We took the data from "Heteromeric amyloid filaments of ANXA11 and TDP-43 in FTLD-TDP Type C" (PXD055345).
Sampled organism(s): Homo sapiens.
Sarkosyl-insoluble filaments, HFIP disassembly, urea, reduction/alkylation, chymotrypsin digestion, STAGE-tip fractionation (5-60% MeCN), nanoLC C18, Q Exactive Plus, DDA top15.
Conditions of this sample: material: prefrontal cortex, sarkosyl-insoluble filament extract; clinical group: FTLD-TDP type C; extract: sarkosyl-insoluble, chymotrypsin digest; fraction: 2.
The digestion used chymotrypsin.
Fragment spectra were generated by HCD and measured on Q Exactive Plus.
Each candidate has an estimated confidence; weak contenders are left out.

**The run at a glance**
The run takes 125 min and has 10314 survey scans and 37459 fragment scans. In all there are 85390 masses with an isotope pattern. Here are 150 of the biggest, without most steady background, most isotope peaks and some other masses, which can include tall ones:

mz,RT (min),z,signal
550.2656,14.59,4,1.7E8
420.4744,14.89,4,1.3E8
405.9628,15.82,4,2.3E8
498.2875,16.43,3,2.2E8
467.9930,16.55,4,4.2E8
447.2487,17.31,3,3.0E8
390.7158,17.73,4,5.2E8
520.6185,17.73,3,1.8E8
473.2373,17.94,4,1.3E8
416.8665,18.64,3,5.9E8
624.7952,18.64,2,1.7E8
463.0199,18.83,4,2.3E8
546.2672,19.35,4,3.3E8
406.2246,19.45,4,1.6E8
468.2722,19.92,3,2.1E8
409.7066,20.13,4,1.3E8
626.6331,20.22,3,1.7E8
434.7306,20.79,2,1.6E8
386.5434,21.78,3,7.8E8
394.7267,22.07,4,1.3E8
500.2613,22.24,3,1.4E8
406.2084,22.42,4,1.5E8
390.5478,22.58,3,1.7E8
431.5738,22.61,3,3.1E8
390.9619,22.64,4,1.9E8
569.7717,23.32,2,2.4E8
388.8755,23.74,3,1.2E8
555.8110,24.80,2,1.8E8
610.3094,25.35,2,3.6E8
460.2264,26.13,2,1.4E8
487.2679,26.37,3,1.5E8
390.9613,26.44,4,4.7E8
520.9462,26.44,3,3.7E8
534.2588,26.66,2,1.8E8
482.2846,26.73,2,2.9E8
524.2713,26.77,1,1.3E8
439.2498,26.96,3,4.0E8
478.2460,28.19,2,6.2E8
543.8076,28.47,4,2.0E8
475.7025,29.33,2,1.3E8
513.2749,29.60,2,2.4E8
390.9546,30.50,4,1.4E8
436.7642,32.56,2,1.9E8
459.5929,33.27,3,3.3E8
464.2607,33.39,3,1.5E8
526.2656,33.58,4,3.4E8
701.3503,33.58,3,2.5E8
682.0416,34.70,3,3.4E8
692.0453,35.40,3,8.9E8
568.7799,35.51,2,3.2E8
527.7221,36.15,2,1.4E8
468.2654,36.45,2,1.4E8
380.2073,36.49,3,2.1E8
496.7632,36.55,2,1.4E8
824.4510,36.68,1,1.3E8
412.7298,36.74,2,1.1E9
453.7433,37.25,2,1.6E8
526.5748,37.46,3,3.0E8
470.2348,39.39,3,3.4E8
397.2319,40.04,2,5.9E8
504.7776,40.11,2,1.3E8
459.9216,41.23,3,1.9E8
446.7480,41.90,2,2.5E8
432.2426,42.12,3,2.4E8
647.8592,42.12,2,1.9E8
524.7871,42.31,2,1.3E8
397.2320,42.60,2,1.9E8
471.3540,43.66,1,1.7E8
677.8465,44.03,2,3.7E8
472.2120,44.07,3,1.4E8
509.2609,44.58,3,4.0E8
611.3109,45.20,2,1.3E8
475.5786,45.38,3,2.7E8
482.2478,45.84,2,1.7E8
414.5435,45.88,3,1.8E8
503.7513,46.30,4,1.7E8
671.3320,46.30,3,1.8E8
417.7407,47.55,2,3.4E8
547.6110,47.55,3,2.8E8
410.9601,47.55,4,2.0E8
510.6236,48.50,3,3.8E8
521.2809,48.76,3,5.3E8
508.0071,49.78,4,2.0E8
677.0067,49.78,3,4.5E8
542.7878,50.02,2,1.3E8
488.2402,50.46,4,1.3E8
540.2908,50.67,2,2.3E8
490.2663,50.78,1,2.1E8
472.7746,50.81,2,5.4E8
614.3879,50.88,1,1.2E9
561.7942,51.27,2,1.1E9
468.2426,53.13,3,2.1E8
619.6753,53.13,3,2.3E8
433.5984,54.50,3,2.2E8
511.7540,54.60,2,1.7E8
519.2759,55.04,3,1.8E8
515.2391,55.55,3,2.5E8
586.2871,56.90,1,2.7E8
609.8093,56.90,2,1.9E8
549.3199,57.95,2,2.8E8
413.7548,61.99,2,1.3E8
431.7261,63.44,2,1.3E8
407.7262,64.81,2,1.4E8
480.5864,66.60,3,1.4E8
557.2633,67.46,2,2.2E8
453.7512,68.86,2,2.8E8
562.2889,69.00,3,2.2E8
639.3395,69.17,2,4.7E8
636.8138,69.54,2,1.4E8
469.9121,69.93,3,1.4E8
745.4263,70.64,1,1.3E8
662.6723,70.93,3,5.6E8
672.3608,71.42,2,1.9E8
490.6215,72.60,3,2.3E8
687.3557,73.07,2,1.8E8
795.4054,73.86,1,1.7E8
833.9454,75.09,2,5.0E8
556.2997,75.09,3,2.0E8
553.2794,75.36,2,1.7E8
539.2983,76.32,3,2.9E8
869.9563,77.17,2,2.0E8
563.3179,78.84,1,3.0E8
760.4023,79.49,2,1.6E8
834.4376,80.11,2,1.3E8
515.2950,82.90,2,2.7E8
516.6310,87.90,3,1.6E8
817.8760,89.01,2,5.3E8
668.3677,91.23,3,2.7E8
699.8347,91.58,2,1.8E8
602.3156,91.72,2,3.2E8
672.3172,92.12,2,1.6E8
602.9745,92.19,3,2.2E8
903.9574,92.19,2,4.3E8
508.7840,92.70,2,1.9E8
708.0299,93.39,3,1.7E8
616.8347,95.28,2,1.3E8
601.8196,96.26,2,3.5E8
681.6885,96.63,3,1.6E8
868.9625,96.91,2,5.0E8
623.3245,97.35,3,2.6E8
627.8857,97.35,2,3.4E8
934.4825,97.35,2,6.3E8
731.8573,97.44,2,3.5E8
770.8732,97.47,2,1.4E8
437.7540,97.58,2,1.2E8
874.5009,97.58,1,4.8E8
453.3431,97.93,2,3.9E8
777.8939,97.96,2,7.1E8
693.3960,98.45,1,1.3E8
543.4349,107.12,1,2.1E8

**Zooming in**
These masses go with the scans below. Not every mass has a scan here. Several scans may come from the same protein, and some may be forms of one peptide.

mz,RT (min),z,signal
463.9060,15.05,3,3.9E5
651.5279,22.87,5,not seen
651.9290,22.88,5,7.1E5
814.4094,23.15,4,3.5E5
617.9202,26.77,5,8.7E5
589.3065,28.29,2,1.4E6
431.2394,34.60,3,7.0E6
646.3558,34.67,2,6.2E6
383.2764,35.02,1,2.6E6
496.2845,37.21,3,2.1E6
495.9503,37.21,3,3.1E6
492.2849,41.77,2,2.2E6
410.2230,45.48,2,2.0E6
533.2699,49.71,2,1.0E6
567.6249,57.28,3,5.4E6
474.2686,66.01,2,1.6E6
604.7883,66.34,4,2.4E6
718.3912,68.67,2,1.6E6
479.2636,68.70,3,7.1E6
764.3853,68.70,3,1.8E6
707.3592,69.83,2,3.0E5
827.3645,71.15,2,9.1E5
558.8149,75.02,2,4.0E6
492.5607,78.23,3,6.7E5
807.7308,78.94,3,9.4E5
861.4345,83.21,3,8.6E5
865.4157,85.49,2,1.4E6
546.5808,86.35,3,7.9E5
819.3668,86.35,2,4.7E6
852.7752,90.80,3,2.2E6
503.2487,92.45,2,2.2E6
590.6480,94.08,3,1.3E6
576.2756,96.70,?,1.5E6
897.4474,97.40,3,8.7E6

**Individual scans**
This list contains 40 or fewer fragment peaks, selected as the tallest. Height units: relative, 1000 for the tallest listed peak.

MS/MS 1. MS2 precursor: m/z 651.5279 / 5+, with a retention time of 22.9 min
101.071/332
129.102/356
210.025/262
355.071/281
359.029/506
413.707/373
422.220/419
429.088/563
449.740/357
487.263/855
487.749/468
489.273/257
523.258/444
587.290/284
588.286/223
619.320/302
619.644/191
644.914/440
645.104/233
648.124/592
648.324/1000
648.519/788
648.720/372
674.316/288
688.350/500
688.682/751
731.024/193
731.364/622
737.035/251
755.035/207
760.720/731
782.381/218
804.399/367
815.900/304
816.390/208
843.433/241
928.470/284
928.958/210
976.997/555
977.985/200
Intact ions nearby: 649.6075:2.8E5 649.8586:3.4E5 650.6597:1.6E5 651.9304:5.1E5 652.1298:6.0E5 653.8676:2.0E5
Possible identities:
#1 KARTEEQMAQQPPKGQAQASN(+0.98)GAERRSQGL	probable
Source protein: GRAM domain-containing protein 4 (GRAMD4, Q6IC98)
Assignments: 101.071 = immonium Q; 413.707 = b7-NH3²⁺; 422.220 = b7²⁺; 449.740 = y8-H2O²⁺; 487.263 = y9²⁺; 523.258 = b9²⁺; 587.290 = b10²⁺; 588.286 = y11²⁺; 619.320 = y18³⁺; 648.124 = precursor-NH3⁵⁺; 648.324 = precursor-NH3⁵⁺ 13C; 648.519 = precursor-NH3⁵⁺ 13C2; 648.720 = precursor-NH3⁵⁺ 13C3; 737.035 = y21³⁺; 760.720 = y22³⁺; 804.399 = y23³⁺; 815.900 = y16²⁺; 843.433 = b7; 928.470 = y18²⁺; 976.997 = y19²⁺

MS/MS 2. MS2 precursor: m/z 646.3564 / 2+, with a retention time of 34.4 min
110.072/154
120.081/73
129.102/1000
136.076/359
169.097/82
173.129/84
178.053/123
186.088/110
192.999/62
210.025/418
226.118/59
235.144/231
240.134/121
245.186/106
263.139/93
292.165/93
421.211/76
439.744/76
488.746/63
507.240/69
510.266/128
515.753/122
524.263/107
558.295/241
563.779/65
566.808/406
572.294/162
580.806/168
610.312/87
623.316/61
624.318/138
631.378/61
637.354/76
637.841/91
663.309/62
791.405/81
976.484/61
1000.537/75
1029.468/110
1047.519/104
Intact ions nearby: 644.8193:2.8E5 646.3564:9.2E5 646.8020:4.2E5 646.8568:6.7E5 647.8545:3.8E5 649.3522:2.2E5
Possible identities:
#1 KYEQNKANALL	confident
Source protein: Guanine nucleotide-binding protein subunit alpha-11 (GNA11, P29992)
Assignments: 136.076 = immonium Y; 245.186 = y2; 292.165 = b2; 421.211 = b3; 488.746 = b8²⁺; 515.753 = b9-NH3²⁺; 524.263 = b9²⁺; 572.294 = b10-NH3²⁺; 580.806 = b10²⁺; 637.354 = precursor-H2O²⁺; 637.841 = precursor-NH3²⁺; 663.309 = b5; 791.405 = b6; 976.484 = b8; 1000.537 = y9; 1047.519 = b9

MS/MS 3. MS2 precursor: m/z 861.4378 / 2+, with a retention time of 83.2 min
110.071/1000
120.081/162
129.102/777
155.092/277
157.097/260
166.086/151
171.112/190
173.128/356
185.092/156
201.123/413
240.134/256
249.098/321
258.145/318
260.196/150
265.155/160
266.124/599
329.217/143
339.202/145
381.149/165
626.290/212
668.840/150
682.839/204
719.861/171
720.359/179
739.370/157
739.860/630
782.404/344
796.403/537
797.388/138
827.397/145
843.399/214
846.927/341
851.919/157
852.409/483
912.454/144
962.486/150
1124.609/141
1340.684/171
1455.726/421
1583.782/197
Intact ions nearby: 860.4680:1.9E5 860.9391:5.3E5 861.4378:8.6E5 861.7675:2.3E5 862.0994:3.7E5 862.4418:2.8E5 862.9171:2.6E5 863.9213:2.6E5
Possible identities:
#1 IGSVEEAEKNQGLTVF selected as M+1	likely
#2 IGSVEEAEKN(+0.98)QGLTVF	unlikely
Source protein: Pre-mRNA-processing factor 17 (CDC40, O60508)
Assignments, taking the likeliest candidate: 120.081 = immonium F; 166.086 = y1; 171.112 = b2; 240.134 = b3-H2O; 258.145 = b3; 265.155 = y2; 339.202 = b4-H2O; 682.839 = y12²⁺; 719.861 = b14-H2O²⁺; 720.359 = b14-NH3²⁺

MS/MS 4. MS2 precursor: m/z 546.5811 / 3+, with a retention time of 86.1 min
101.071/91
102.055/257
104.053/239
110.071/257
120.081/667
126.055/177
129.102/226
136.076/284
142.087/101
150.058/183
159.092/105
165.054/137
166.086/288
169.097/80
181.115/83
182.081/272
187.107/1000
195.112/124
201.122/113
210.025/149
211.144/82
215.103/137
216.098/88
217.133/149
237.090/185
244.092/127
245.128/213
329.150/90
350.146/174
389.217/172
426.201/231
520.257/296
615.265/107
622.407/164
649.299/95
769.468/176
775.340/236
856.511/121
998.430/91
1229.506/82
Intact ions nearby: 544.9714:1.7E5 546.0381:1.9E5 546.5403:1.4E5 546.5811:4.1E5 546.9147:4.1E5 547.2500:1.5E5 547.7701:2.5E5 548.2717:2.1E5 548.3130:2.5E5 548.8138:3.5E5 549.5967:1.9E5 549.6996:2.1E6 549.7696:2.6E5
Possible identities:
#1 DVPPPPMEPDHPFY	probable
Source protein: Phosphoglycerate mutase 1 (PGAM1, P18669) (or a close relative)
Assignments: 102.055 = immonium E; 104.053 = immonium M; 110.071 = immonium H; 120.081 = immonium F; 136.076 = immonium Y; 182.081 = y1; 187.107 = a2; 195.112 = int PP; 215.103 = b2; 217.133 = int PF-CO; 245.128 = int PF; 329.150 = y2; 350.146 = int PDH; 389.217 = int PPPP; 426.201 = y3; 520.257 = int PPPPM; 615.265 = y10²⁺; 649.299 = int PPPPME; 775.340 = y6

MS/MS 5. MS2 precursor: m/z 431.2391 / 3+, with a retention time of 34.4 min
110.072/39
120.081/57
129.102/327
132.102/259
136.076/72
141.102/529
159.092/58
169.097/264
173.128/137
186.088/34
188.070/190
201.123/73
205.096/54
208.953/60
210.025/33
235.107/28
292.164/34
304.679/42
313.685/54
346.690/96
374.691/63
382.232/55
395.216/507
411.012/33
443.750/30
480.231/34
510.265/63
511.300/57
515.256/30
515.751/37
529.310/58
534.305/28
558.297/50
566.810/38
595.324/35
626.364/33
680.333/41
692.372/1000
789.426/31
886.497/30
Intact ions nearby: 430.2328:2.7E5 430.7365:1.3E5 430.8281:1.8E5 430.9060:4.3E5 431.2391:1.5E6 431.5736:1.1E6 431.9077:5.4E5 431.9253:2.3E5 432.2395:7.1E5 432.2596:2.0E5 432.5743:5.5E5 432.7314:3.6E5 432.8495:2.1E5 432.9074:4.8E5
Possible identities:
#1 KYEQNKANALL	possible
Source protein: Guanine nucleotide-binding protein subunit alpha-11 (GNA11, P29992), if the peptide is right
Assignments: 132.102 = y1; 136.076 = immonium Y; 292.164 = b2; 480.231 = b8-NH3²⁺; 515.256 = b9-H2O²⁺; 515.751 = b9-NH3²⁺

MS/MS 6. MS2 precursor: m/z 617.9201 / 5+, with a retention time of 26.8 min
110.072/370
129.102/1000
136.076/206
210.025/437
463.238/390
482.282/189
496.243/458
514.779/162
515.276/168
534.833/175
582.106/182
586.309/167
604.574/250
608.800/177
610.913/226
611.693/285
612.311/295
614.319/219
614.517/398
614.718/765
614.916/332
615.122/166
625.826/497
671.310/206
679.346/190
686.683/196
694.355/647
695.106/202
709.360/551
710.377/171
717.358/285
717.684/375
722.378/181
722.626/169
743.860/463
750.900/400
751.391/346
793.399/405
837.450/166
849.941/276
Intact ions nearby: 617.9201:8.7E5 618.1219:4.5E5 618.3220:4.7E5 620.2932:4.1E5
Possible identities:
#1 AQARDETKKTQNDVLHAENVKAGRDKY	probable
Source protein: Radixin (RDX, P35241)
Assignments: 110.072 = immonium H; 136.076 = immonium Y; 463.238 = y12³⁺; 496.243 = b13³⁺; 514.779 = b9²⁺; 515.276 = b9²⁺ 13C; 614.319 = precursor-H2O⁵⁺; 614.517 = precursor-NH3⁵⁺; 614.718 = precursor-NH3⁵⁺ 13C; 614.916 = precursor-NH3⁵⁺ 13C2; 615.122 = precursor-NH3⁵⁺ 13C3; 625.826 = y11²⁺; 671.310 = b6; 679.346 = b18³⁺; 686.683 = y18³⁺; 694.355 = y12²⁺; 709.360 = y6; 717.358 = b19³⁺; 743.860 = b13²⁺; 750.900 = y13²⁺; 793.399 = b14²⁺; 837.450 = y7; 849.941 = b15²⁺

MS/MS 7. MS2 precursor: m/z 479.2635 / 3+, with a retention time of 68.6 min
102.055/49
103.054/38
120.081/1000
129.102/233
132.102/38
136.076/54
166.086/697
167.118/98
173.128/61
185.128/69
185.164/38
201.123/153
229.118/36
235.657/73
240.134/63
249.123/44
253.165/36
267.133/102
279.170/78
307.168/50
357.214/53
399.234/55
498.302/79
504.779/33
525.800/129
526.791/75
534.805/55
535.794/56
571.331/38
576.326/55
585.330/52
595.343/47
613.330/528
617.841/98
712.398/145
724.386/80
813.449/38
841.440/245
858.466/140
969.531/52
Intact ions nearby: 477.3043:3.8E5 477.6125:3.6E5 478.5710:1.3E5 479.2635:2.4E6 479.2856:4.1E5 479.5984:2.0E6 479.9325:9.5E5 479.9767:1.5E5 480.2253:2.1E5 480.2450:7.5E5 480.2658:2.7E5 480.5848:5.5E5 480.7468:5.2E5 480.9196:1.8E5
Possible identities:
#1 IREVDVEKVTTF	confident
Source protein: Guanine nucleotide-binding protein subunit alpha-11 (GNA11, P29992)
Assignments: 102.055 = immonium E; 120.081 = immonium F; 166.086 = y1; 173.128 = int VT-CO; 201.123 = int VT; 229.118 = int EV; 249.123 = y2-H2O; 253.165 = b2-NH3; 267.133 = y2; 307.168 = b5²⁺; 357.214 = int VEK; 399.234 = b3; 498.302 = b4; 525.800 = b9-H2O²⁺; 534.805 = b9²⁺; 576.326 = b10-H2O²⁺; 585.330 = b10²⁺; 595.343 = y5; 613.330 = b5; 712.398 = b6; 724.386 = y6; 813.449 = a7; 841.440 = b7; 969.531 = b8

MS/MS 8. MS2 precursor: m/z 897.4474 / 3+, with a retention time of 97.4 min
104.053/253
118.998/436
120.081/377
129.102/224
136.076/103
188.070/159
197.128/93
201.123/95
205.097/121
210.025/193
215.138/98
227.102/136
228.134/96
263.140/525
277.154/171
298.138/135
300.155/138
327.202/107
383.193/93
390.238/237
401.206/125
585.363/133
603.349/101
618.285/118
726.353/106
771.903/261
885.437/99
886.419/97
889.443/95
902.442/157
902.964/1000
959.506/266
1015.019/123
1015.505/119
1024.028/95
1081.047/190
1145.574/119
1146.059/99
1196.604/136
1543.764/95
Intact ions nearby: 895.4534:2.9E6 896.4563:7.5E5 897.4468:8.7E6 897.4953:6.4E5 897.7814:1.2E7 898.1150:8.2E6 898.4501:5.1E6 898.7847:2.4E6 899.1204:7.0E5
Possible identities:
#1 ADLTEDQLPSC(+57.02)ESLKDTIARALPF	probable
Source protein: Phosphoglycerate mutase 1 (PGAM1, P18669)
Assignments: 120.081 = immonium F; 197.128 = int LT-H2O; 201.123 = int SL; 215.138 = int LT; 263.140 = y2; 300.155 = b3; 383.193 = b4-H2O; 401.206 = b4; 886.419 = b8; 902.964 = y16²⁺; 959.506 = y17²⁺; 1015.019 = y18-NH3²⁺; 1081.047 = y19²⁺; 1145.574 = y20²⁺

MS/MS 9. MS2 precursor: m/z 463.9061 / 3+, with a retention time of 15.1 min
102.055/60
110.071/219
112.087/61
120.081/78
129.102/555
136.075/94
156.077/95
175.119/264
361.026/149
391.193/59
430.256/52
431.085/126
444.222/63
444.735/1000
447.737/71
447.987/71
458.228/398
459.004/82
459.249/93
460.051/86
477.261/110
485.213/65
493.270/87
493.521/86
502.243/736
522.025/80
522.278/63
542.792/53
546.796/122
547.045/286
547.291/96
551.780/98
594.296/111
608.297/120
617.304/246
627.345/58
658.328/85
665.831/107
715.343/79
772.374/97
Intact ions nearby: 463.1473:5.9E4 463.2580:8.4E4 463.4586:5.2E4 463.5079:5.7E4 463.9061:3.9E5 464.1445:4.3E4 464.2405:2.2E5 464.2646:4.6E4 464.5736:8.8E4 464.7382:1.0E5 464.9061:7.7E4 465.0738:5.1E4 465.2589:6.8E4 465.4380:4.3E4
Possible identities:
#1 RMVDVGGQRSER	confident
Source protein: Guanine nucleotide-binding protein subunit alpha-11 (GNA11, P29992) (or a close relative)
Assignments: 102.055 = immonium E; 112.087 = immonium R-NH3; 175.119 = y1; 391.193 = y3; 444.735 = y8²⁺; 458.228 = precursor-NH3³⁺; 485.213 = b4-NH3; 502.243 = b4; 547.291 = y4; 551.780 = y10²⁺; 608.297 = b11²⁺; 617.304 = y11²⁺; 658.328 = b6; 715.343 = b7; 772.374 = y7-NH3

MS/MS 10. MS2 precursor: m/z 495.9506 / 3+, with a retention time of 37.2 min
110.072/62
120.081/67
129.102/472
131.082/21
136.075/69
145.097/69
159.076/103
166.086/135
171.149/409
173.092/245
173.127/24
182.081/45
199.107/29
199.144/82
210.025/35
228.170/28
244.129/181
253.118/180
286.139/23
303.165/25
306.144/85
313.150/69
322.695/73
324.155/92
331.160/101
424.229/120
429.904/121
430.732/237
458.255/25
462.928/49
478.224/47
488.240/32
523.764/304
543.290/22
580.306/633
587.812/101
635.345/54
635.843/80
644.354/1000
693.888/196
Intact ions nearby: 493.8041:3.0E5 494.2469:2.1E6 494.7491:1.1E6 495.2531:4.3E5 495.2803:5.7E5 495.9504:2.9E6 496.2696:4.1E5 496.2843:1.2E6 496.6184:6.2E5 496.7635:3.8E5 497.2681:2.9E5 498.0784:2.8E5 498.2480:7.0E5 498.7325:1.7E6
Possible identities:
#1 VVKLADTDRERAL	confident
Source protein: CUGBP Elav-like family member 6 (CELF6, Q96J87)
Assignments: 171.149 = a2; 199.144 = b2; 228.170 = int VK; 322.695 = y5²⁺; 429.904 = y11³⁺; 430.732 = y7²⁺; 462.928 = y12³⁺; 523.764 = y9²⁺; 580.306 = y10²⁺; 635.345 = y11-H2O²⁺; 635.843 = y11-NH3²⁺; 644.354 = y11²⁺; 693.888 = y12²⁺

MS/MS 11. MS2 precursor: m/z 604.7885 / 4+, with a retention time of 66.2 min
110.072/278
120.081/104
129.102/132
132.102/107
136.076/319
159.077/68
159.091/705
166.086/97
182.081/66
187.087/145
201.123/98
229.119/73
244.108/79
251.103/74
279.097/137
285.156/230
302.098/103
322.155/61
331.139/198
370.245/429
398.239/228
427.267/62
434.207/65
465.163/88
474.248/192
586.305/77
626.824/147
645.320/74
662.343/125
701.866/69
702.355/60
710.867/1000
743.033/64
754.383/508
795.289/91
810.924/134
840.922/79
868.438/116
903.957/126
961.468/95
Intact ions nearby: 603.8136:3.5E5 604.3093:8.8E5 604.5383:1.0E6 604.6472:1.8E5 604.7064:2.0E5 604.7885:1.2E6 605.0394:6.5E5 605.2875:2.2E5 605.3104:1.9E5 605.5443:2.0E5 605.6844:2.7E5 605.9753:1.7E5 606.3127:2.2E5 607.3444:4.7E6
Possible identities:
#1 SGWYDADLSPAGHEEAKRGGQAL selected as M+1	probable
Source protein: Phosphoglycerate mutase 1 (PGAM1, P18669)
Assignments: 110.072 = immonium H; 132.102 = y1; 136.076 = immonium Y; 159.091 = immonium W; 201.123 = int LS; 229.119 = int DL; 244.108 = int GW; 251.103 = int YD-CO; 279.097 = int YD; 302.098 = int DAD; 331.139 = b3; 465.163 = int YDAD; 474.248 = y14³⁺; 626.824 = y12²⁺; 662.343 = y13²⁺; 701.866 = y14-H2O²⁺; 702.355 = y14-NH3²⁺; 710.867 = y14²⁺; 754.383 = y15²⁺; 795.289 = b7; 810.924 = y16²⁺; 868.438 = y17²⁺; 903.957 = y18²⁺; 961.468 = y19²⁺

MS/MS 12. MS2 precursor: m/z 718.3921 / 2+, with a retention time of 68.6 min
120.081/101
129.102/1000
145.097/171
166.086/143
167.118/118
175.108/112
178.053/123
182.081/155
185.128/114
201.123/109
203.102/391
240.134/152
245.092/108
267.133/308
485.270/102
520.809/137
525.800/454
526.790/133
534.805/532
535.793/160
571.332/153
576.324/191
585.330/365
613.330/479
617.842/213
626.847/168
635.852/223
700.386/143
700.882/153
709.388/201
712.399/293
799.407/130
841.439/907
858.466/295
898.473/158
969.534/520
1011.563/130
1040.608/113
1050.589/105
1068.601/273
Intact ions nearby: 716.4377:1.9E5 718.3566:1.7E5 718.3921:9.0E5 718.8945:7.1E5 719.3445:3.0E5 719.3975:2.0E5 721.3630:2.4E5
Same neutral mass as scan 7, at another charge and at about the same time. The peaks in common include that scan's b5, b6, b7, b8, b9²⁺, b10²⁺, y1 and y2.
Possible identities:
#1 IREVDVEKVTTF	confident
Source protein: Guanine nucleotide-binding protein subunit alpha-11 (GNA11, P29992)
Assignments: 120.081 = immonium F; 166.086 = y1; 175.108 = int TT-CO; 201.123 = int VT; 203.102 = int TT; 267.133 = y2; 485.270 = b8²⁺; 525.800 = b9-H2O²⁺; 534.805 = b9²⁺; 576.324 = b10-H2O²⁺; 585.330 = b10²⁺; 613.330 = b5; 626.847 = b11-H2O²⁺; 635.852 = b11²⁺; 709.388 = precursor-H2O²⁺; 712.399 = b6; 841.439 = b7; 969.534 = b8; 1040.608 = a9; 1050.589 = b9-H2O; 1068.601 = b9

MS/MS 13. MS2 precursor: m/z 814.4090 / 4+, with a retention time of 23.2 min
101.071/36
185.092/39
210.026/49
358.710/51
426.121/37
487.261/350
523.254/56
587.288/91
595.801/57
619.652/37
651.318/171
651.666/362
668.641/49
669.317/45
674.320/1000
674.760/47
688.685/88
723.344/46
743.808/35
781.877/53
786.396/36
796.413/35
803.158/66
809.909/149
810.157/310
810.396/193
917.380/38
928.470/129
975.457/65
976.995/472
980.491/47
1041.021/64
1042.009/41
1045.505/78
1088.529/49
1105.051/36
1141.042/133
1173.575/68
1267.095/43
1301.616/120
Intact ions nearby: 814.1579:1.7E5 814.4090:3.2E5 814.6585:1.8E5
Possible identities:
#1 KARTEEQMAQQPPKGQAQASN(+0.98)GAERRSQGL selected as M+1	probable
Source protein: GRAM domain-containing protein 4 (GRAMD4, Q6IC98)
Assignments: 101.071 = immonium Q; 358.710 = y6²⁺; 487.261 = y9²⁺; 523.254 = b9²⁺; 587.288 = b10²⁺; 651.318 = b11²⁺; 651.666 = y19³⁺; 723.344 = y14²⁺; 809.909 = precursor-NH3⁴⁺; 810.157 = precursor-NH3⁴⁺ 13C; 928.470 = y18²⁺; 976.995 = y19²⁺; 1041.021 = y20²⁺; 1045.505 = b9; 1088.529 = y10; 1105.051 = y21²⁺; 1141.042 = b21²⁺; 1173.575 = b10; 1301.616 = b11

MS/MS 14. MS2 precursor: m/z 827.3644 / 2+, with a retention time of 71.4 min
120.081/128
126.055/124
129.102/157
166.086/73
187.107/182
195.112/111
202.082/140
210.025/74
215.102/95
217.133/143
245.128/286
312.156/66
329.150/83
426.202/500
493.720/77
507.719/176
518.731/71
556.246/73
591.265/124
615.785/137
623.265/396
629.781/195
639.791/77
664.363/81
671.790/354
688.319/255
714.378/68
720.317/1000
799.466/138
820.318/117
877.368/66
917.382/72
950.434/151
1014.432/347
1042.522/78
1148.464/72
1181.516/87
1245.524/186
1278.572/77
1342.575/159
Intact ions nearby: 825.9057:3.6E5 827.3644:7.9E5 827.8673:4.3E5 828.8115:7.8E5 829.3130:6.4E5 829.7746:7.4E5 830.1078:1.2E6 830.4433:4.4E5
Against scan 4, this peptide measures about 15.99 Da heavier. Shared peaks include that scan's b2, y2 and y3. Moved by the same mass, divided by the ion's charge: that scan's y10²⁺ to 623.265.
Possible identities:
#1 DVPPPPM(+15.99)EPDHPFY	probable
Source protein: Phosphoglycerate mutase 1 (PGAM1, P18669) (or a close relative)
Assignments: 120.081 = immonium F; 187.107 = a2; 195.112 = int PP; 215.102 = b2; 217.133 = int PF-CO; 245.128 = int PF; 312.156 = b3; 329.150 = y2; 426.202 = y3; 591.265 = y10-CH4SO²⁺; 623.265 = y10²⁺; 639.791 = y11-CH4SO²⁺; 671.790 = y11²⁺; 688.319 = y12-CH4SO²⁺; 720.317 = y12²⁺; 1148.464 = y9; 1245.524 = y10; 1278.572 = y11-CH4SO; 1342.575 = y11

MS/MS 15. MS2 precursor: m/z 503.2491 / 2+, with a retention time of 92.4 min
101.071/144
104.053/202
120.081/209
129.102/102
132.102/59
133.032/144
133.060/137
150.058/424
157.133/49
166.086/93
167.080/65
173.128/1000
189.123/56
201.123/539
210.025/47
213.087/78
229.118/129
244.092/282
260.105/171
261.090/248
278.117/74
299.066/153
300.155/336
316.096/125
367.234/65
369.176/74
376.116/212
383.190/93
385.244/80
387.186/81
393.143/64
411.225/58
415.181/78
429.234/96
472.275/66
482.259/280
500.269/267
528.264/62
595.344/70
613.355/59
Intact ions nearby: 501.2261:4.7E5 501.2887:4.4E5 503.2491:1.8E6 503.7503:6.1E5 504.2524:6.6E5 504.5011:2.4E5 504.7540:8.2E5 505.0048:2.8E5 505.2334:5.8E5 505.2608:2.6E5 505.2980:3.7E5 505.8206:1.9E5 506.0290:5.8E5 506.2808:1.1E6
Possible identities:
#1 TVLDAIDQM	confident
Source protein: Phosphoglycerate mutase 1 (PGAM1, P18669) (or a close relative)
Assignments: 101.071 = immonium Q; 104.053 = immonium M; 150.058 = y1; 173.128 = a2; 201.123 = b2; 229.118 = int LD; 244.092 = int DQ; 260.105 = y2-H2O; 261.090 = y2-NH3; 278.117 = y2; 300.155 = int LDA; 376.116 = y3-NH3; 393.143 = y3; 411.225 = b4-H2O; 415.181 = int DAID; 429.234 = b4; 472.275 = a5; 482.259 = b5-H2O; 500.269 = b5; 595.344 = b6-H2O; 613.355 = b6

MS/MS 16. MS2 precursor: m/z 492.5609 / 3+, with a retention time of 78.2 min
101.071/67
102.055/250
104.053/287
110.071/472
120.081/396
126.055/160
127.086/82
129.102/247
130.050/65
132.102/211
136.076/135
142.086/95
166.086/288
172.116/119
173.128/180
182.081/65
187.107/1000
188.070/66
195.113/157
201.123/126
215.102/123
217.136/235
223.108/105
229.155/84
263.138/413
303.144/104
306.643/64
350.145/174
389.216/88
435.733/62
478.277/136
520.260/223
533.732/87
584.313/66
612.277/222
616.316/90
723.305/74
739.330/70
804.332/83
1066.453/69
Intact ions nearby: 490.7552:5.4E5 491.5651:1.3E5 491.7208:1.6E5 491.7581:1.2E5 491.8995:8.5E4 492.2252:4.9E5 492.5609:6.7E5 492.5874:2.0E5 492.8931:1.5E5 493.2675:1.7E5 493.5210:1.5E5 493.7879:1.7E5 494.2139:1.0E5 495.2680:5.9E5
Possible identities:
#1 DVPPPPMEPDHPF selected as M+1	probable
Source protein: Phosphoglycerate mutase 1 (PGAM1, P18669) (or a close relative)
Assignments: 102.055 = immonium E; 104.053 = immonium M; 110.071 = immonium H; 120.081 = immonium F; 166.086 = y1; 187.107 = a2; 195.113 = int PP; 215.102 = b2; 263.138 = y2; 306.643 = y5²⁺; 350.145 = int PDH; 389.216 = int PPPP; 520.260 = int PPPPM; 533.732 = y9²⁺; 612.277 = y5; 723.305 = y6-H2O

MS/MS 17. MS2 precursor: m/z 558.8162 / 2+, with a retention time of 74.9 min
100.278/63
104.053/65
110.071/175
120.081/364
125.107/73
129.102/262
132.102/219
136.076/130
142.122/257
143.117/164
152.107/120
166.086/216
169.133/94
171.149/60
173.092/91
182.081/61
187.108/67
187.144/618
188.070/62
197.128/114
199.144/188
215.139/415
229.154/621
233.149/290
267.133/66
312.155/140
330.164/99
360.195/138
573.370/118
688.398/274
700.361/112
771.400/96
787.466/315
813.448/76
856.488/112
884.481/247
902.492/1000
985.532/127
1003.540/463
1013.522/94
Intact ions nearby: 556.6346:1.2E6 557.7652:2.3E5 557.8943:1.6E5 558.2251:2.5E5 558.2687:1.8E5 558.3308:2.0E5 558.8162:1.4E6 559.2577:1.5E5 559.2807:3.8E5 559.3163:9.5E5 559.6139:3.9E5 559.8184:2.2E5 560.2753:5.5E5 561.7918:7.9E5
Possible identities:
#1 LTDVDRIATL	confident
Source protein: Guanine nucleotide-binding protein subunit alpha-11 (GNA11, P29992)
Assignments: 132.102 = y1; 173.092 = int AT; 187.144 = a2; 197.128 = b2-H2O; 215.139 = b2; 233.149 = y2; 312.155 = b3-H2O; 330.164 = b3; 573.370 = y5; 688.398 = y6; 700.361 = b6; 787.466 = y7; 813.448 = b7; 856.488 = a8; 884.481 = b8; 902.492 = y8; 985.532 = b9; 1003.540 = y9

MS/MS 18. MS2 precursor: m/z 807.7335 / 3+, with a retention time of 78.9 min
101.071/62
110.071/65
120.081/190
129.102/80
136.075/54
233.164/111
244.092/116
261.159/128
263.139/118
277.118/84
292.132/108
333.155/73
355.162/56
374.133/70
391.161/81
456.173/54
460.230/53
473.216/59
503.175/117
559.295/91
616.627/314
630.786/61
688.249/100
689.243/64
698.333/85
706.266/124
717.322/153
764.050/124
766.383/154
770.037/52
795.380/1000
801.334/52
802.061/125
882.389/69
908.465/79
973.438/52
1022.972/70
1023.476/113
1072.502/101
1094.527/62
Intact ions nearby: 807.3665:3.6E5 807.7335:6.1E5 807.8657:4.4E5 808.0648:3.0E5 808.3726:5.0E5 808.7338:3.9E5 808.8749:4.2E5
Possible identities:
#1 IFVVDSNDRERVNEAREELM	possible
Source protein: ADP-ribosylation factor 1 (ARF1, P84077) (or a close relative), if the peptide is right
Assignments: 120.081 = immonium F; 233.164 = a2; 261.159 = b2; 263.139 = y2; 766.383 = y12²⁺; 770.037 = y19³⁺; 802.061 = precursor-NH3³⁺; 973.438 = y8-H2O; 1022.972 = y17-NH3²⁺; 1023.476 = y17-NH3²⁺ 13C; 1072.502 = y9-H2O

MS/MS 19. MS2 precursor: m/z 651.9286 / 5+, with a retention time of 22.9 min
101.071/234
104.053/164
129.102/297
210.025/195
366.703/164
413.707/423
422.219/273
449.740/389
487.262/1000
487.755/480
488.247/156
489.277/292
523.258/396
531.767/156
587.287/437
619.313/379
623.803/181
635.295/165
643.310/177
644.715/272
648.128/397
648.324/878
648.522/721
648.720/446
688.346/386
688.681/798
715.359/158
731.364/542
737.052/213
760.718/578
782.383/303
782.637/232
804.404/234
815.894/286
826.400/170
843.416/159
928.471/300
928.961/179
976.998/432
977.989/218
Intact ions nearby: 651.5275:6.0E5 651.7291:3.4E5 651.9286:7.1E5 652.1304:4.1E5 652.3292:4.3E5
Possible identities:
#1 KARTEEQMAQQPPKGQAQASN(+0.98)GAERRSQGL selected as M+2	probable
Source protein: GRAM domain-containing protein 4 (GRAMD4, Q6IC98)
Assignments: 101.071 = immonium Q; 104.053 = immonium M; 413.707 = b7-NH3²⁺; 422.219 = b7²⁺; 449.740 = y8-H2O²⁺; 487.262 = y9²⁺; 523.258 = b9²⁺; 587.287 = b10²⁺; 619.313 = y18³⁺; 623.803 = y12²⁺; 648.128 = precursor-NH3⁵⁺; 648.324 = precursor-NH3⁵⁺ 13C; 648.522 = precursor-NH3⁵⁺ 13C2; 648.720 = precursor-NH3⁵⁺ 13C3; 737.052 = y21³⁺; 760.718 = y22³⁺; 804.404 = y23³⁺; 815.894 = y16²⁺; 826.400 = b7-NH3; 843.416 = b7; 928.471 = y18²⁺; 976.998 = y19²⁺

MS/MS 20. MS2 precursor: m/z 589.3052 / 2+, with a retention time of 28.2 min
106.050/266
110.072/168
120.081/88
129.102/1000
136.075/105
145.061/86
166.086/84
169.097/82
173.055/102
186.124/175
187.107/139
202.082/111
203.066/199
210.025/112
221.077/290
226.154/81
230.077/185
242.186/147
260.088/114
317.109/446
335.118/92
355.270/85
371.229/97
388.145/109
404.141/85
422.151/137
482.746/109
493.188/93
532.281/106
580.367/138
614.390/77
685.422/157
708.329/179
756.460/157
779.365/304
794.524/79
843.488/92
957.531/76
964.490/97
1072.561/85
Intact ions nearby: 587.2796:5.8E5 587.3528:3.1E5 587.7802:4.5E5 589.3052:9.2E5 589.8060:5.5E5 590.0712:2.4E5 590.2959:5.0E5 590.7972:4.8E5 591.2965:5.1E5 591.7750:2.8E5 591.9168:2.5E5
Possible identities:
#1 IKITSAAASGGDS	confident
Source protein: GRAM domain-containing protein 4 (GRAMD4, Q6IC98)
Assignments: 106.050 = y1; 145.061 = int SG; 173.055 = int GD; 202.082 = int SGG; 203.066 = y2-H2O; 221.077 = y2; 230.077 = int GGD; 242.186 = b2; 260.088 = y3-H2O; 317.109 = y4-H2O; 335.118 = y4; 355.270 = b3; 404.141 = y5-H2O; 422.151 = y5; 493.188 = y6; 614.390 = b6; 685.422 = b7; 756.460 = b8; 843.488 = b9; 957.531 = b11; 1072.561 = b12

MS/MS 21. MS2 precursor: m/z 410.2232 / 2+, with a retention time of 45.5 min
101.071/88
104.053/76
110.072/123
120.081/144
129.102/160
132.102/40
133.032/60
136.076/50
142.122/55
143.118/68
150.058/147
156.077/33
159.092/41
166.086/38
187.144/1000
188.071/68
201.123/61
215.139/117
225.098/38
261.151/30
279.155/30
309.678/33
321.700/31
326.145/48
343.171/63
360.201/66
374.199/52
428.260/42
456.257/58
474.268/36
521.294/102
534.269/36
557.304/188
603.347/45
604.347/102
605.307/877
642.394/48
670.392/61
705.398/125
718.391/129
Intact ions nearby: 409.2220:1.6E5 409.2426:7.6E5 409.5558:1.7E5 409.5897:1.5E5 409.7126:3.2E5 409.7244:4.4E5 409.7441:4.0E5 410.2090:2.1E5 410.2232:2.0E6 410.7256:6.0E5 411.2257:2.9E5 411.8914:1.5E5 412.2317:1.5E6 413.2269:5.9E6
Possible identities:
#1 TLARDIM	confident
Source protein: Ras-related protein Rab-8B (RAB8B, Q92930)
Assignments: 104.053 = immonium M; 150.058 = y1; 187.144 = a2; 215.139 = b2; 279.155 = b5²⁺; 343.171 = int ARD; 456.257 = int LARD; 534.269 = y4; 557.304 = b5; 605.307 = y5; 642.394 = a6; 670.392 = b6; 718.391 = y6

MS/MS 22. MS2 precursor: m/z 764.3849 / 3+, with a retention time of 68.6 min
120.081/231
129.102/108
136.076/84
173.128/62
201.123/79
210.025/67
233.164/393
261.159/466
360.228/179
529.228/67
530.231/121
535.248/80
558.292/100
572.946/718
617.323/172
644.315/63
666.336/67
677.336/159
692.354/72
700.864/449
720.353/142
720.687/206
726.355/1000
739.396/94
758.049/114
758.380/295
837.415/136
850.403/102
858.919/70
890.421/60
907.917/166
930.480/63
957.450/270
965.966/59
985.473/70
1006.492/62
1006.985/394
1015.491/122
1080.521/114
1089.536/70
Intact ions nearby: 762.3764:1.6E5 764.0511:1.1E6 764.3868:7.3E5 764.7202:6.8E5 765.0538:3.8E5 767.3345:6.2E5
Possible identities:
#1 IFVVDSNDRERVNEAREEL selected as M+1	confident
Source protein: ADP-ribosylation factor 1 (ARF1, P84077) (or a close relative)
Assignments: 120.081 = immonium F; 233.164 = a2; 261.159 = b2; 360.228 = b3; 558.292 = y9²⁺; 617.323 = y5; 644.315 = y16³⁺; 666.336 = b11²⁺; 677.336 = y17³⁺; 692.354 = y11-NH3²⁺; 700.864 = y11²⁺; 726.355 = y18³⁺; 758.049 = precursor-H2O³⁺; 758.380 = y12²⁺; 837.415 = b14²⁺; 850.403 = y14-NH3²⁺; 858.919 = y14²⁺; 890.421 = b8; 907.917 = y15-NH3²⁺; 957.450 = y16-NH3²⁺; 965.966 = y16²⁺; 1006.492 = b17-H2O²⁺; 1006.985 = b17-NH3²⁺; 1015.491 = b17²⁺; 1080.521 = y18-NH3²⁺

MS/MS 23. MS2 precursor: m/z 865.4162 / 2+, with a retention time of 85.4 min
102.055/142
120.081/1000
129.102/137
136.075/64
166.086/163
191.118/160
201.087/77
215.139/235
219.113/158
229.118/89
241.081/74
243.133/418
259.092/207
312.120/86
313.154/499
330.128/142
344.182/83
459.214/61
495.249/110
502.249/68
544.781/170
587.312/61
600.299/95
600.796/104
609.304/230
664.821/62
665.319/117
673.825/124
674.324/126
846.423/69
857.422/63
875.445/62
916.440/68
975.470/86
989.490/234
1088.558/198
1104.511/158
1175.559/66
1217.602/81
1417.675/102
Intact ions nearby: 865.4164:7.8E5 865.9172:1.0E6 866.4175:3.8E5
Possible identities:
#1 LETSAKSSANVEEAFF	confident
Source protein: Ras-related protein Rab-8B (RAB8B, Q92930)
Assignments: 102.055 = immonium E; 120.081 = immonium F; 166.086 = y1; 191.118 = int AF-CO; 201.087 = int EA; 215.139 = a2; 219.113 = int AF; 229.118 = int VE; 241.081 = int EE-H2O; 243.133 = b2; 259.092 = int EE; 312.120 = int EEA-H2O; 313.154 = y2; 330.128 = int EEA; 344.182 = b3; 495.249 = b10²⁺; 502.249 = b5; 544.781 = b11²⁺; 600.299 = b12-H2O²⁺; 600.796 = b12-H2O²⁺ 13C; 609.304 = b12²⁺; 664.821 = b13-H2O²⁺; 673.825 = b13²⁺; 674.324 = b13²⁺ 13C; 875.445 = b9; 989.490 = b10; 1088.558 = b11; 1217.602 = b12; 1417.675 = b14

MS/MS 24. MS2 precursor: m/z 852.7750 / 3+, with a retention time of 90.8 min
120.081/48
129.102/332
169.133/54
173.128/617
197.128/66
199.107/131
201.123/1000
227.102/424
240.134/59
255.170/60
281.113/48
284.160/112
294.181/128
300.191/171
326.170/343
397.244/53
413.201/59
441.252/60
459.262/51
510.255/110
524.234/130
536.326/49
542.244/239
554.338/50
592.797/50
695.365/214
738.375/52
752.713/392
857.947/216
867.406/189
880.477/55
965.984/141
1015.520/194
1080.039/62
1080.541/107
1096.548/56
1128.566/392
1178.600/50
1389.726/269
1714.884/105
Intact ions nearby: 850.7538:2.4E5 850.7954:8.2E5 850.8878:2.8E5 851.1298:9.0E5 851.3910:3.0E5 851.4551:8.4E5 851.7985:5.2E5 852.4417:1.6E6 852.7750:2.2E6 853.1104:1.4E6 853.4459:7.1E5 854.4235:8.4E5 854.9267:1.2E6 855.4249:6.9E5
Possible identities:
#1 SIVPEVSEPVEPPKEDLTVSEKF selected as M+1	probable
Source protein: GRAM domain-containing protein 4 (GRAMD4, Q6IC98)
Assignments: 120.081 = immonium F; 169.133 = int VP-CO; 173.128 = a2; 197.128 = int VP; 199.107 = int PE-CO; 201.123 = b2; 227.102 = int PE; 294.181 = y2; 300.191 = b3; 326.170 = int VPE; 397.244 = b4; 413.201 = int PEVS; 510.255 = y4; 542.244 = int PEVSE; 695.365 = y12²⁺; 752.713 = y20³⁺; 857.947 = y15²⁺; 965.984 = y17²⁺; 1015.520 = y18²⁺; 1080.039 = y19²⁺; 1080.541 = y19²⁺ 13C; 1128.566 = y20²⁺; 1178.600 = y10-NH3; 1389.726 = y12; 1714.884 = y15

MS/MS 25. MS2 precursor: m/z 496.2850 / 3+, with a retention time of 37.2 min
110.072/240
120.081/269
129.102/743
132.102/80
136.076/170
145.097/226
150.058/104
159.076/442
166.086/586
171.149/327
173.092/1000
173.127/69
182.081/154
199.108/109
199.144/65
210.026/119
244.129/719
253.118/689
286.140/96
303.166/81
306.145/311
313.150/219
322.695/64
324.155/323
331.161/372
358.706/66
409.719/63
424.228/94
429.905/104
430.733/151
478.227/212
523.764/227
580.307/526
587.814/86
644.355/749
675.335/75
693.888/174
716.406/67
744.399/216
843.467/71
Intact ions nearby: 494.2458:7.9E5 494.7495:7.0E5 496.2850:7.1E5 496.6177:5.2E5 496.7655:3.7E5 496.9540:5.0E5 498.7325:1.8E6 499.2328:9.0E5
Possible identities:
#1 VVKLADTDRERAL selected as M+1	confident
Source protein: CUGBP Elav-like family member 6 (CELF6, Q96J87)
Assignments: 132.102 = y1; 171.149 = a2; 199.144 = b2; 322.695 = y5²⁺; 429.905 = y11³⁺; 430.733 = y7²⁺; 523.764 = y9²⁺; 580.307 = y10²⁺; 644.355 = y11²⁺; 693.888 = y12²⁺

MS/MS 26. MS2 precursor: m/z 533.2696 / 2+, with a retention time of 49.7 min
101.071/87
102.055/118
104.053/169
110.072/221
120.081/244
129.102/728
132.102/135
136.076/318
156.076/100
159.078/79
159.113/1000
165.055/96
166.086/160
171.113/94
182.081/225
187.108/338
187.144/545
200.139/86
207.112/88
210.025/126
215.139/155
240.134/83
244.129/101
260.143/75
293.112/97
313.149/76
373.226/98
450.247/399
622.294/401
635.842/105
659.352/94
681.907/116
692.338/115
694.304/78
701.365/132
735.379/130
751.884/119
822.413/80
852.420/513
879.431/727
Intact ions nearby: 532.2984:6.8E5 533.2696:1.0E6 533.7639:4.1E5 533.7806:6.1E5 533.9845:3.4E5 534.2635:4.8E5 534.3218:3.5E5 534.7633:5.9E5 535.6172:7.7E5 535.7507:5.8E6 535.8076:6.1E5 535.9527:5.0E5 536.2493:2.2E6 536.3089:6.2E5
Possible identities:
#1 SVGSIGDQRF	confident
Source protein: DmX-like protein 1 (DMXL1, Q9Y485)
Assignments: 101.071 = immonium Q; 120.081 = immonium F; 159.113 = a2; 166.086 = y1; 171.113 = int IG; 187.108 = b2; 244.129 = b3; 313.149 = b4-H2O; 450.247 = y3; 622.294 = y5; 735.379 = y6; 822.413 = y7; 879.431 = y8

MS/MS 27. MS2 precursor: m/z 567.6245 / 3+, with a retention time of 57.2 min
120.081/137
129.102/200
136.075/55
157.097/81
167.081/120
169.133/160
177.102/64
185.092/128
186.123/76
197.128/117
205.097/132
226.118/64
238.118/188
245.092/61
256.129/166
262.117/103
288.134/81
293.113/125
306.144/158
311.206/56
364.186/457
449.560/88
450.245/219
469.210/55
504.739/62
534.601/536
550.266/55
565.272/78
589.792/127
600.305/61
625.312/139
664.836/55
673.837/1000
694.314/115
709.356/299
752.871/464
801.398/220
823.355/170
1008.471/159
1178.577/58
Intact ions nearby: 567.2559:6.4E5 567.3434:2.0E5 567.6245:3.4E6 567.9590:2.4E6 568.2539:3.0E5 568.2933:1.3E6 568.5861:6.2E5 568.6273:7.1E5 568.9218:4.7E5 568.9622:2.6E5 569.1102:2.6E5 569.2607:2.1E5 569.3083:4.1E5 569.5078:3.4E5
Possible identities:
#1 VPSAPAGLGKEEDAGRF	confident
Source protein: GRAM domain-containing protein 4 (GRAMD4, Q6IC98)
Assignments: 120.081 = immonium F; 157.097 = int PS-CO; 167.081 = int PS-H2O; 169.133 = a2; 185.092 = int PS; 186.123 = int GK; 197.128 = b2; 226.118 = int PAG; 238.118 = int PSA-H2O; 256.129 = int PSA; 450.245 = y4; 504.739 = y9²⁺; 534.601 = y16³⁺; 565.272 = y5; 589.792 = y11²⁺; 625.312 = y12²⁺; 664.836 = y13-H2O²⁺; 673.837 = y13²⁺; 694.314 = y6; 709.356 = y14²⁺; 752.871 = y15²⁺; 801.398 = y16²⁺; 823.355 = y7; 1008.471 = y9; 1178.577 = y11

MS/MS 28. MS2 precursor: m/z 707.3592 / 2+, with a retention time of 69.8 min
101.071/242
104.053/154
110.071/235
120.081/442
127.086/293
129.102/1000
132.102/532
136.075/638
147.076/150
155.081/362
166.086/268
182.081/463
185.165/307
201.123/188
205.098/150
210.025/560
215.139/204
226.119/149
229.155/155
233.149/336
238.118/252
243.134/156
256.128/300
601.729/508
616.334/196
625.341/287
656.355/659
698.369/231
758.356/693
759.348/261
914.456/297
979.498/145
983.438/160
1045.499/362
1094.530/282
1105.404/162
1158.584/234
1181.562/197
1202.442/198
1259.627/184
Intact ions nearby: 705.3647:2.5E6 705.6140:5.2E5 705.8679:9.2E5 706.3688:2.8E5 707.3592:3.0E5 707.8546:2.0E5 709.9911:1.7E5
Possible identities:
#1 GPTLMRPPEDSTL	probable
Source protein: Beta-chimaerin (CHN2, P52757)
Assignments: 104.053 = immonium M; 127.086 = a2; 132.102 = y1; 155.081 = b2; 215.139 = y2-H2O; 233.149 = y2; 238.118 = b3-H2O; 256.128 = b3; 656.355 = b6; 758.356 = y7; 914.456 = y8; 979.498 = b9; 1045.499 = y9; 1094.530 = b10; 1158.584 = y10; 1181.562 = b11; 1259.627 = y11

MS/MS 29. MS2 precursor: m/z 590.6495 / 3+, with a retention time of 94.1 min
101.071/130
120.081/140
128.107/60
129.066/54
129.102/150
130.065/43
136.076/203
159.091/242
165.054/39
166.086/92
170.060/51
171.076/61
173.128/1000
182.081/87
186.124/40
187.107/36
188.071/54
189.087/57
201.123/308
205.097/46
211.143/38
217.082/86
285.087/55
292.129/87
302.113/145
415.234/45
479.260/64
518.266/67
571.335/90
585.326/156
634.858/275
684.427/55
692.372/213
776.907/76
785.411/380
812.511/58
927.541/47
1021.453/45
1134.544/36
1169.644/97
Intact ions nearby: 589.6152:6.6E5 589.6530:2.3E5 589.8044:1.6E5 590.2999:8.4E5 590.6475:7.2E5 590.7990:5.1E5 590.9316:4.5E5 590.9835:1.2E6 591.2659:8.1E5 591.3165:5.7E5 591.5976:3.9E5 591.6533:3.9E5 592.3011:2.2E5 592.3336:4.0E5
Possible identities:
#1 TVWDVGGQDKIRPLW	confident
Source protein: ADP-ribosylation factor 1 (ARF1, P84077) (or a close relative)
Assignments: 101.071 = immonium Q; 159.091 = immonium W; 173.128 = a2; 201.123 = b2; 205.097 = y1; 211.143 = int PL; 302.113 = int WD; 415.234 = y3; 571.335 = y4; 585.326 = y10²⁺; 634.858 = y11²⁺; 692.372 = y12²⁺; 785.411 = y13²⁺; 812.511 = y6; 927.541 = y7; 1169.644 = y10

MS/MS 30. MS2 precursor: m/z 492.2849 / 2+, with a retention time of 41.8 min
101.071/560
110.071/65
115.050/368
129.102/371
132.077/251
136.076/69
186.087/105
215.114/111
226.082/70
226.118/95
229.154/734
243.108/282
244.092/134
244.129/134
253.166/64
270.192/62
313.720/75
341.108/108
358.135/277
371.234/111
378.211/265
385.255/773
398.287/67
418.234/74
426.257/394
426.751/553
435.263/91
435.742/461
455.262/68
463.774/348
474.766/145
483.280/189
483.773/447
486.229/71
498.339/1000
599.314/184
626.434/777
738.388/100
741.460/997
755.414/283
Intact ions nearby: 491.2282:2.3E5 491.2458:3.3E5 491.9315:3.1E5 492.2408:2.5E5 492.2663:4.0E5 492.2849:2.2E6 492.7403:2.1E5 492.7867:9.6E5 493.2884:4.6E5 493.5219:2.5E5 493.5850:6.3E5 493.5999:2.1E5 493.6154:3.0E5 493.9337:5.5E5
Possible identities:
#1 GGQDKIRPL	confident
Source protein: ADP-ribosylation factor 1 (ARF1, P84077) (or a close relative)
Assignments: 101.071 = immonium Q; 115.050 = b2; 186.087 = int GQ; 215.114 = a3; 226.082 = b3-NH3; 229.154 = y2; 243.108 = b3; 244.092 = int QD; 244.129 = int DK; 270.192 = int IR; 313.720 = y5²⁺; 341.108 = b4-NH3; 358.135 = b4; 371.234 = y6²⁺; 378.211 = b7²⁺; 385.255 = y3; 398.287 = int KIR; 426.257 = y7-H2O²⁺; 426.751 = y7-NH3²⁺; 435.263 = y7²⁺; 455.262 = y8-NH3²⁺; 463.774 = y8²⁺; 483.280 = precursor-H2O²⁺; 483.773 = precursor-NH3²⁺; 486.229 = b5; 498.339 = y4; 599.314 = b6; 626.434 = y5; 738.388 = b7-NH3; 741.460 = y6; 755.414 = b7

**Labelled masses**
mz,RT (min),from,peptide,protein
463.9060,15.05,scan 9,RMVDVGGQRSER,GNA11 (or a close relative)
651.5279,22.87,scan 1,KARTEEQMAQQPPKGQAQASN(+0.98)GAERRSQGL,GRAMD4
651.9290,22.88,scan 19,KARTEEQMAQQPPKGQAQASN(+0.98)GAERRSQGL selected as M+2,GRAMD4
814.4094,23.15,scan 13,KARTEEQMAQQPPKGQAQASN(+0.98)GAERRSQGL selected as M+1,GRAMD4
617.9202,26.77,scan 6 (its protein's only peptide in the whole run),AQARDETKKTQNDVLHAENVKAGRDKY,RDX (rests on one peptide)
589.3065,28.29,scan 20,IKITSAAASGGDS,GRAMD4
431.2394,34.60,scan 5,KYEQNKANALL (uncertain),"GNA11, if the peptide is right"
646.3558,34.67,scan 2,KYEQNKANALL,GNA11
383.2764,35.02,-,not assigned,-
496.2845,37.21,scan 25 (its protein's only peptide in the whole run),VVKLADTDRERAL selected as M+1,CELF6 (rests on one peptide)
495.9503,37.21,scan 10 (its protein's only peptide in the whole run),VVKLADTDRERAL,CELF6 (rests on one peptide)
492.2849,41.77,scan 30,GGQDKIRPL,ARF1 (or a close relative)
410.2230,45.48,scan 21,TLARDIM,RAB8B
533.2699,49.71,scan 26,SVGSIGDQRF,DMXL1
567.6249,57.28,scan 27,VPSAPAGLGKEEDAGRF,GRAMD4
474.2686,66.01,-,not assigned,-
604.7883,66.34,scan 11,SGWYDADLSPAGHEEAKRGGQAL selected as M+1,PGAM1
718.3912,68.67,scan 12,IREVDVEKVTTF,GNA11
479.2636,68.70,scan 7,IREVDVEKVTTF,GNA11
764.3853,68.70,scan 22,IFVVDSNDRERVNEAREEL selected as M+1,ARF1 (or a close relative)
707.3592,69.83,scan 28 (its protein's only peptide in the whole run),GPTLMRPPEDSTL,CHN2 (rests on one peptide)
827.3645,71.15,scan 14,DVPPPPM(+15.99)EPDHPFY,PGAM1 (or a close relative)
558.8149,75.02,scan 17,LTDVDRIATL,GNA11
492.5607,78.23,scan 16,DVPPPPMEPDHPF selected as M+1,PGAM1 (or a close relative)
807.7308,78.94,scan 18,IFVVDSNDRERVNEAREELM (uncertain),"ARF1 (or a close relative), if the peptide is right"
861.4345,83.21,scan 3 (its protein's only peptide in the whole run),IGSVEEAEKNQGLTVF selected as M+1 (uncertain),CDC40 (rests on one peptide)
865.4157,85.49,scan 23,LETSAKSSANVEEAFF,RAB8B
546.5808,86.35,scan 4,DVPPPPMEPDHPFY,PGAM1 (or a close relative)
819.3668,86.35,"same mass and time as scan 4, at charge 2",DVPPPPMEPDHPFY,PGAM1 (or a close relative)
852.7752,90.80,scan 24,SIVPEVSEPVEPPKEDLTVSEKF selected as M+1,GRAMD4
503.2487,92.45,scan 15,TVLDAIDQM,PGAM1 (or a close relative)
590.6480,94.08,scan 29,TVWDVGGQDKIRPLW,ARF1 (or a close relative)
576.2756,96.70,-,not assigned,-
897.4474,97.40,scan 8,ADLTEDQLPSC(+57.02)ESLKDTIARALPF,PGAM1

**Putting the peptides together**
- Scans 1, 13, 19, 20, 24 and 27: 4 peptides of GRAM domain-containing protein 4 (GRAMD4, Q6IC98). These scans cover residues 133-162, 277-299, 423-439 and 566-578 of its 578 residues.
- Scans 2, 7, 9, 12 and 17: 4 peptides of Guanine nucleotide-binding protein subunit alpha-11 (GNA11, P29992). These scans cover residues 102-124, 161-170 and 202-213 of its 359 residues. 1 of the peptides could also come from a close relative. Scan 5 may belong here too.
- Scans 4, 8, 11, 14, 15 and 16: 5 peptides of Phosphoglycerate mutase 1 (PGAM1, P18669). These scans cover residues 23-45, 69-77, 120-133 and 143-166 of its 254 residues. 3 of the peptides could also come from a close relative.
- Scans 21 and 23: 2 peptides of Ras-related protein Rab-8B (RAB8B, Q92930). These scans cover residues 148-170 of its 207 residues.
- Scans 22, 29 and 30: 3 peptides of ADP-ribosylation factor 1 (ARF1, P84077). These scans cover residues 64-78 and 89-107 of its 181 residues. Each could also come from a close relative. Scan 18 may belong here too.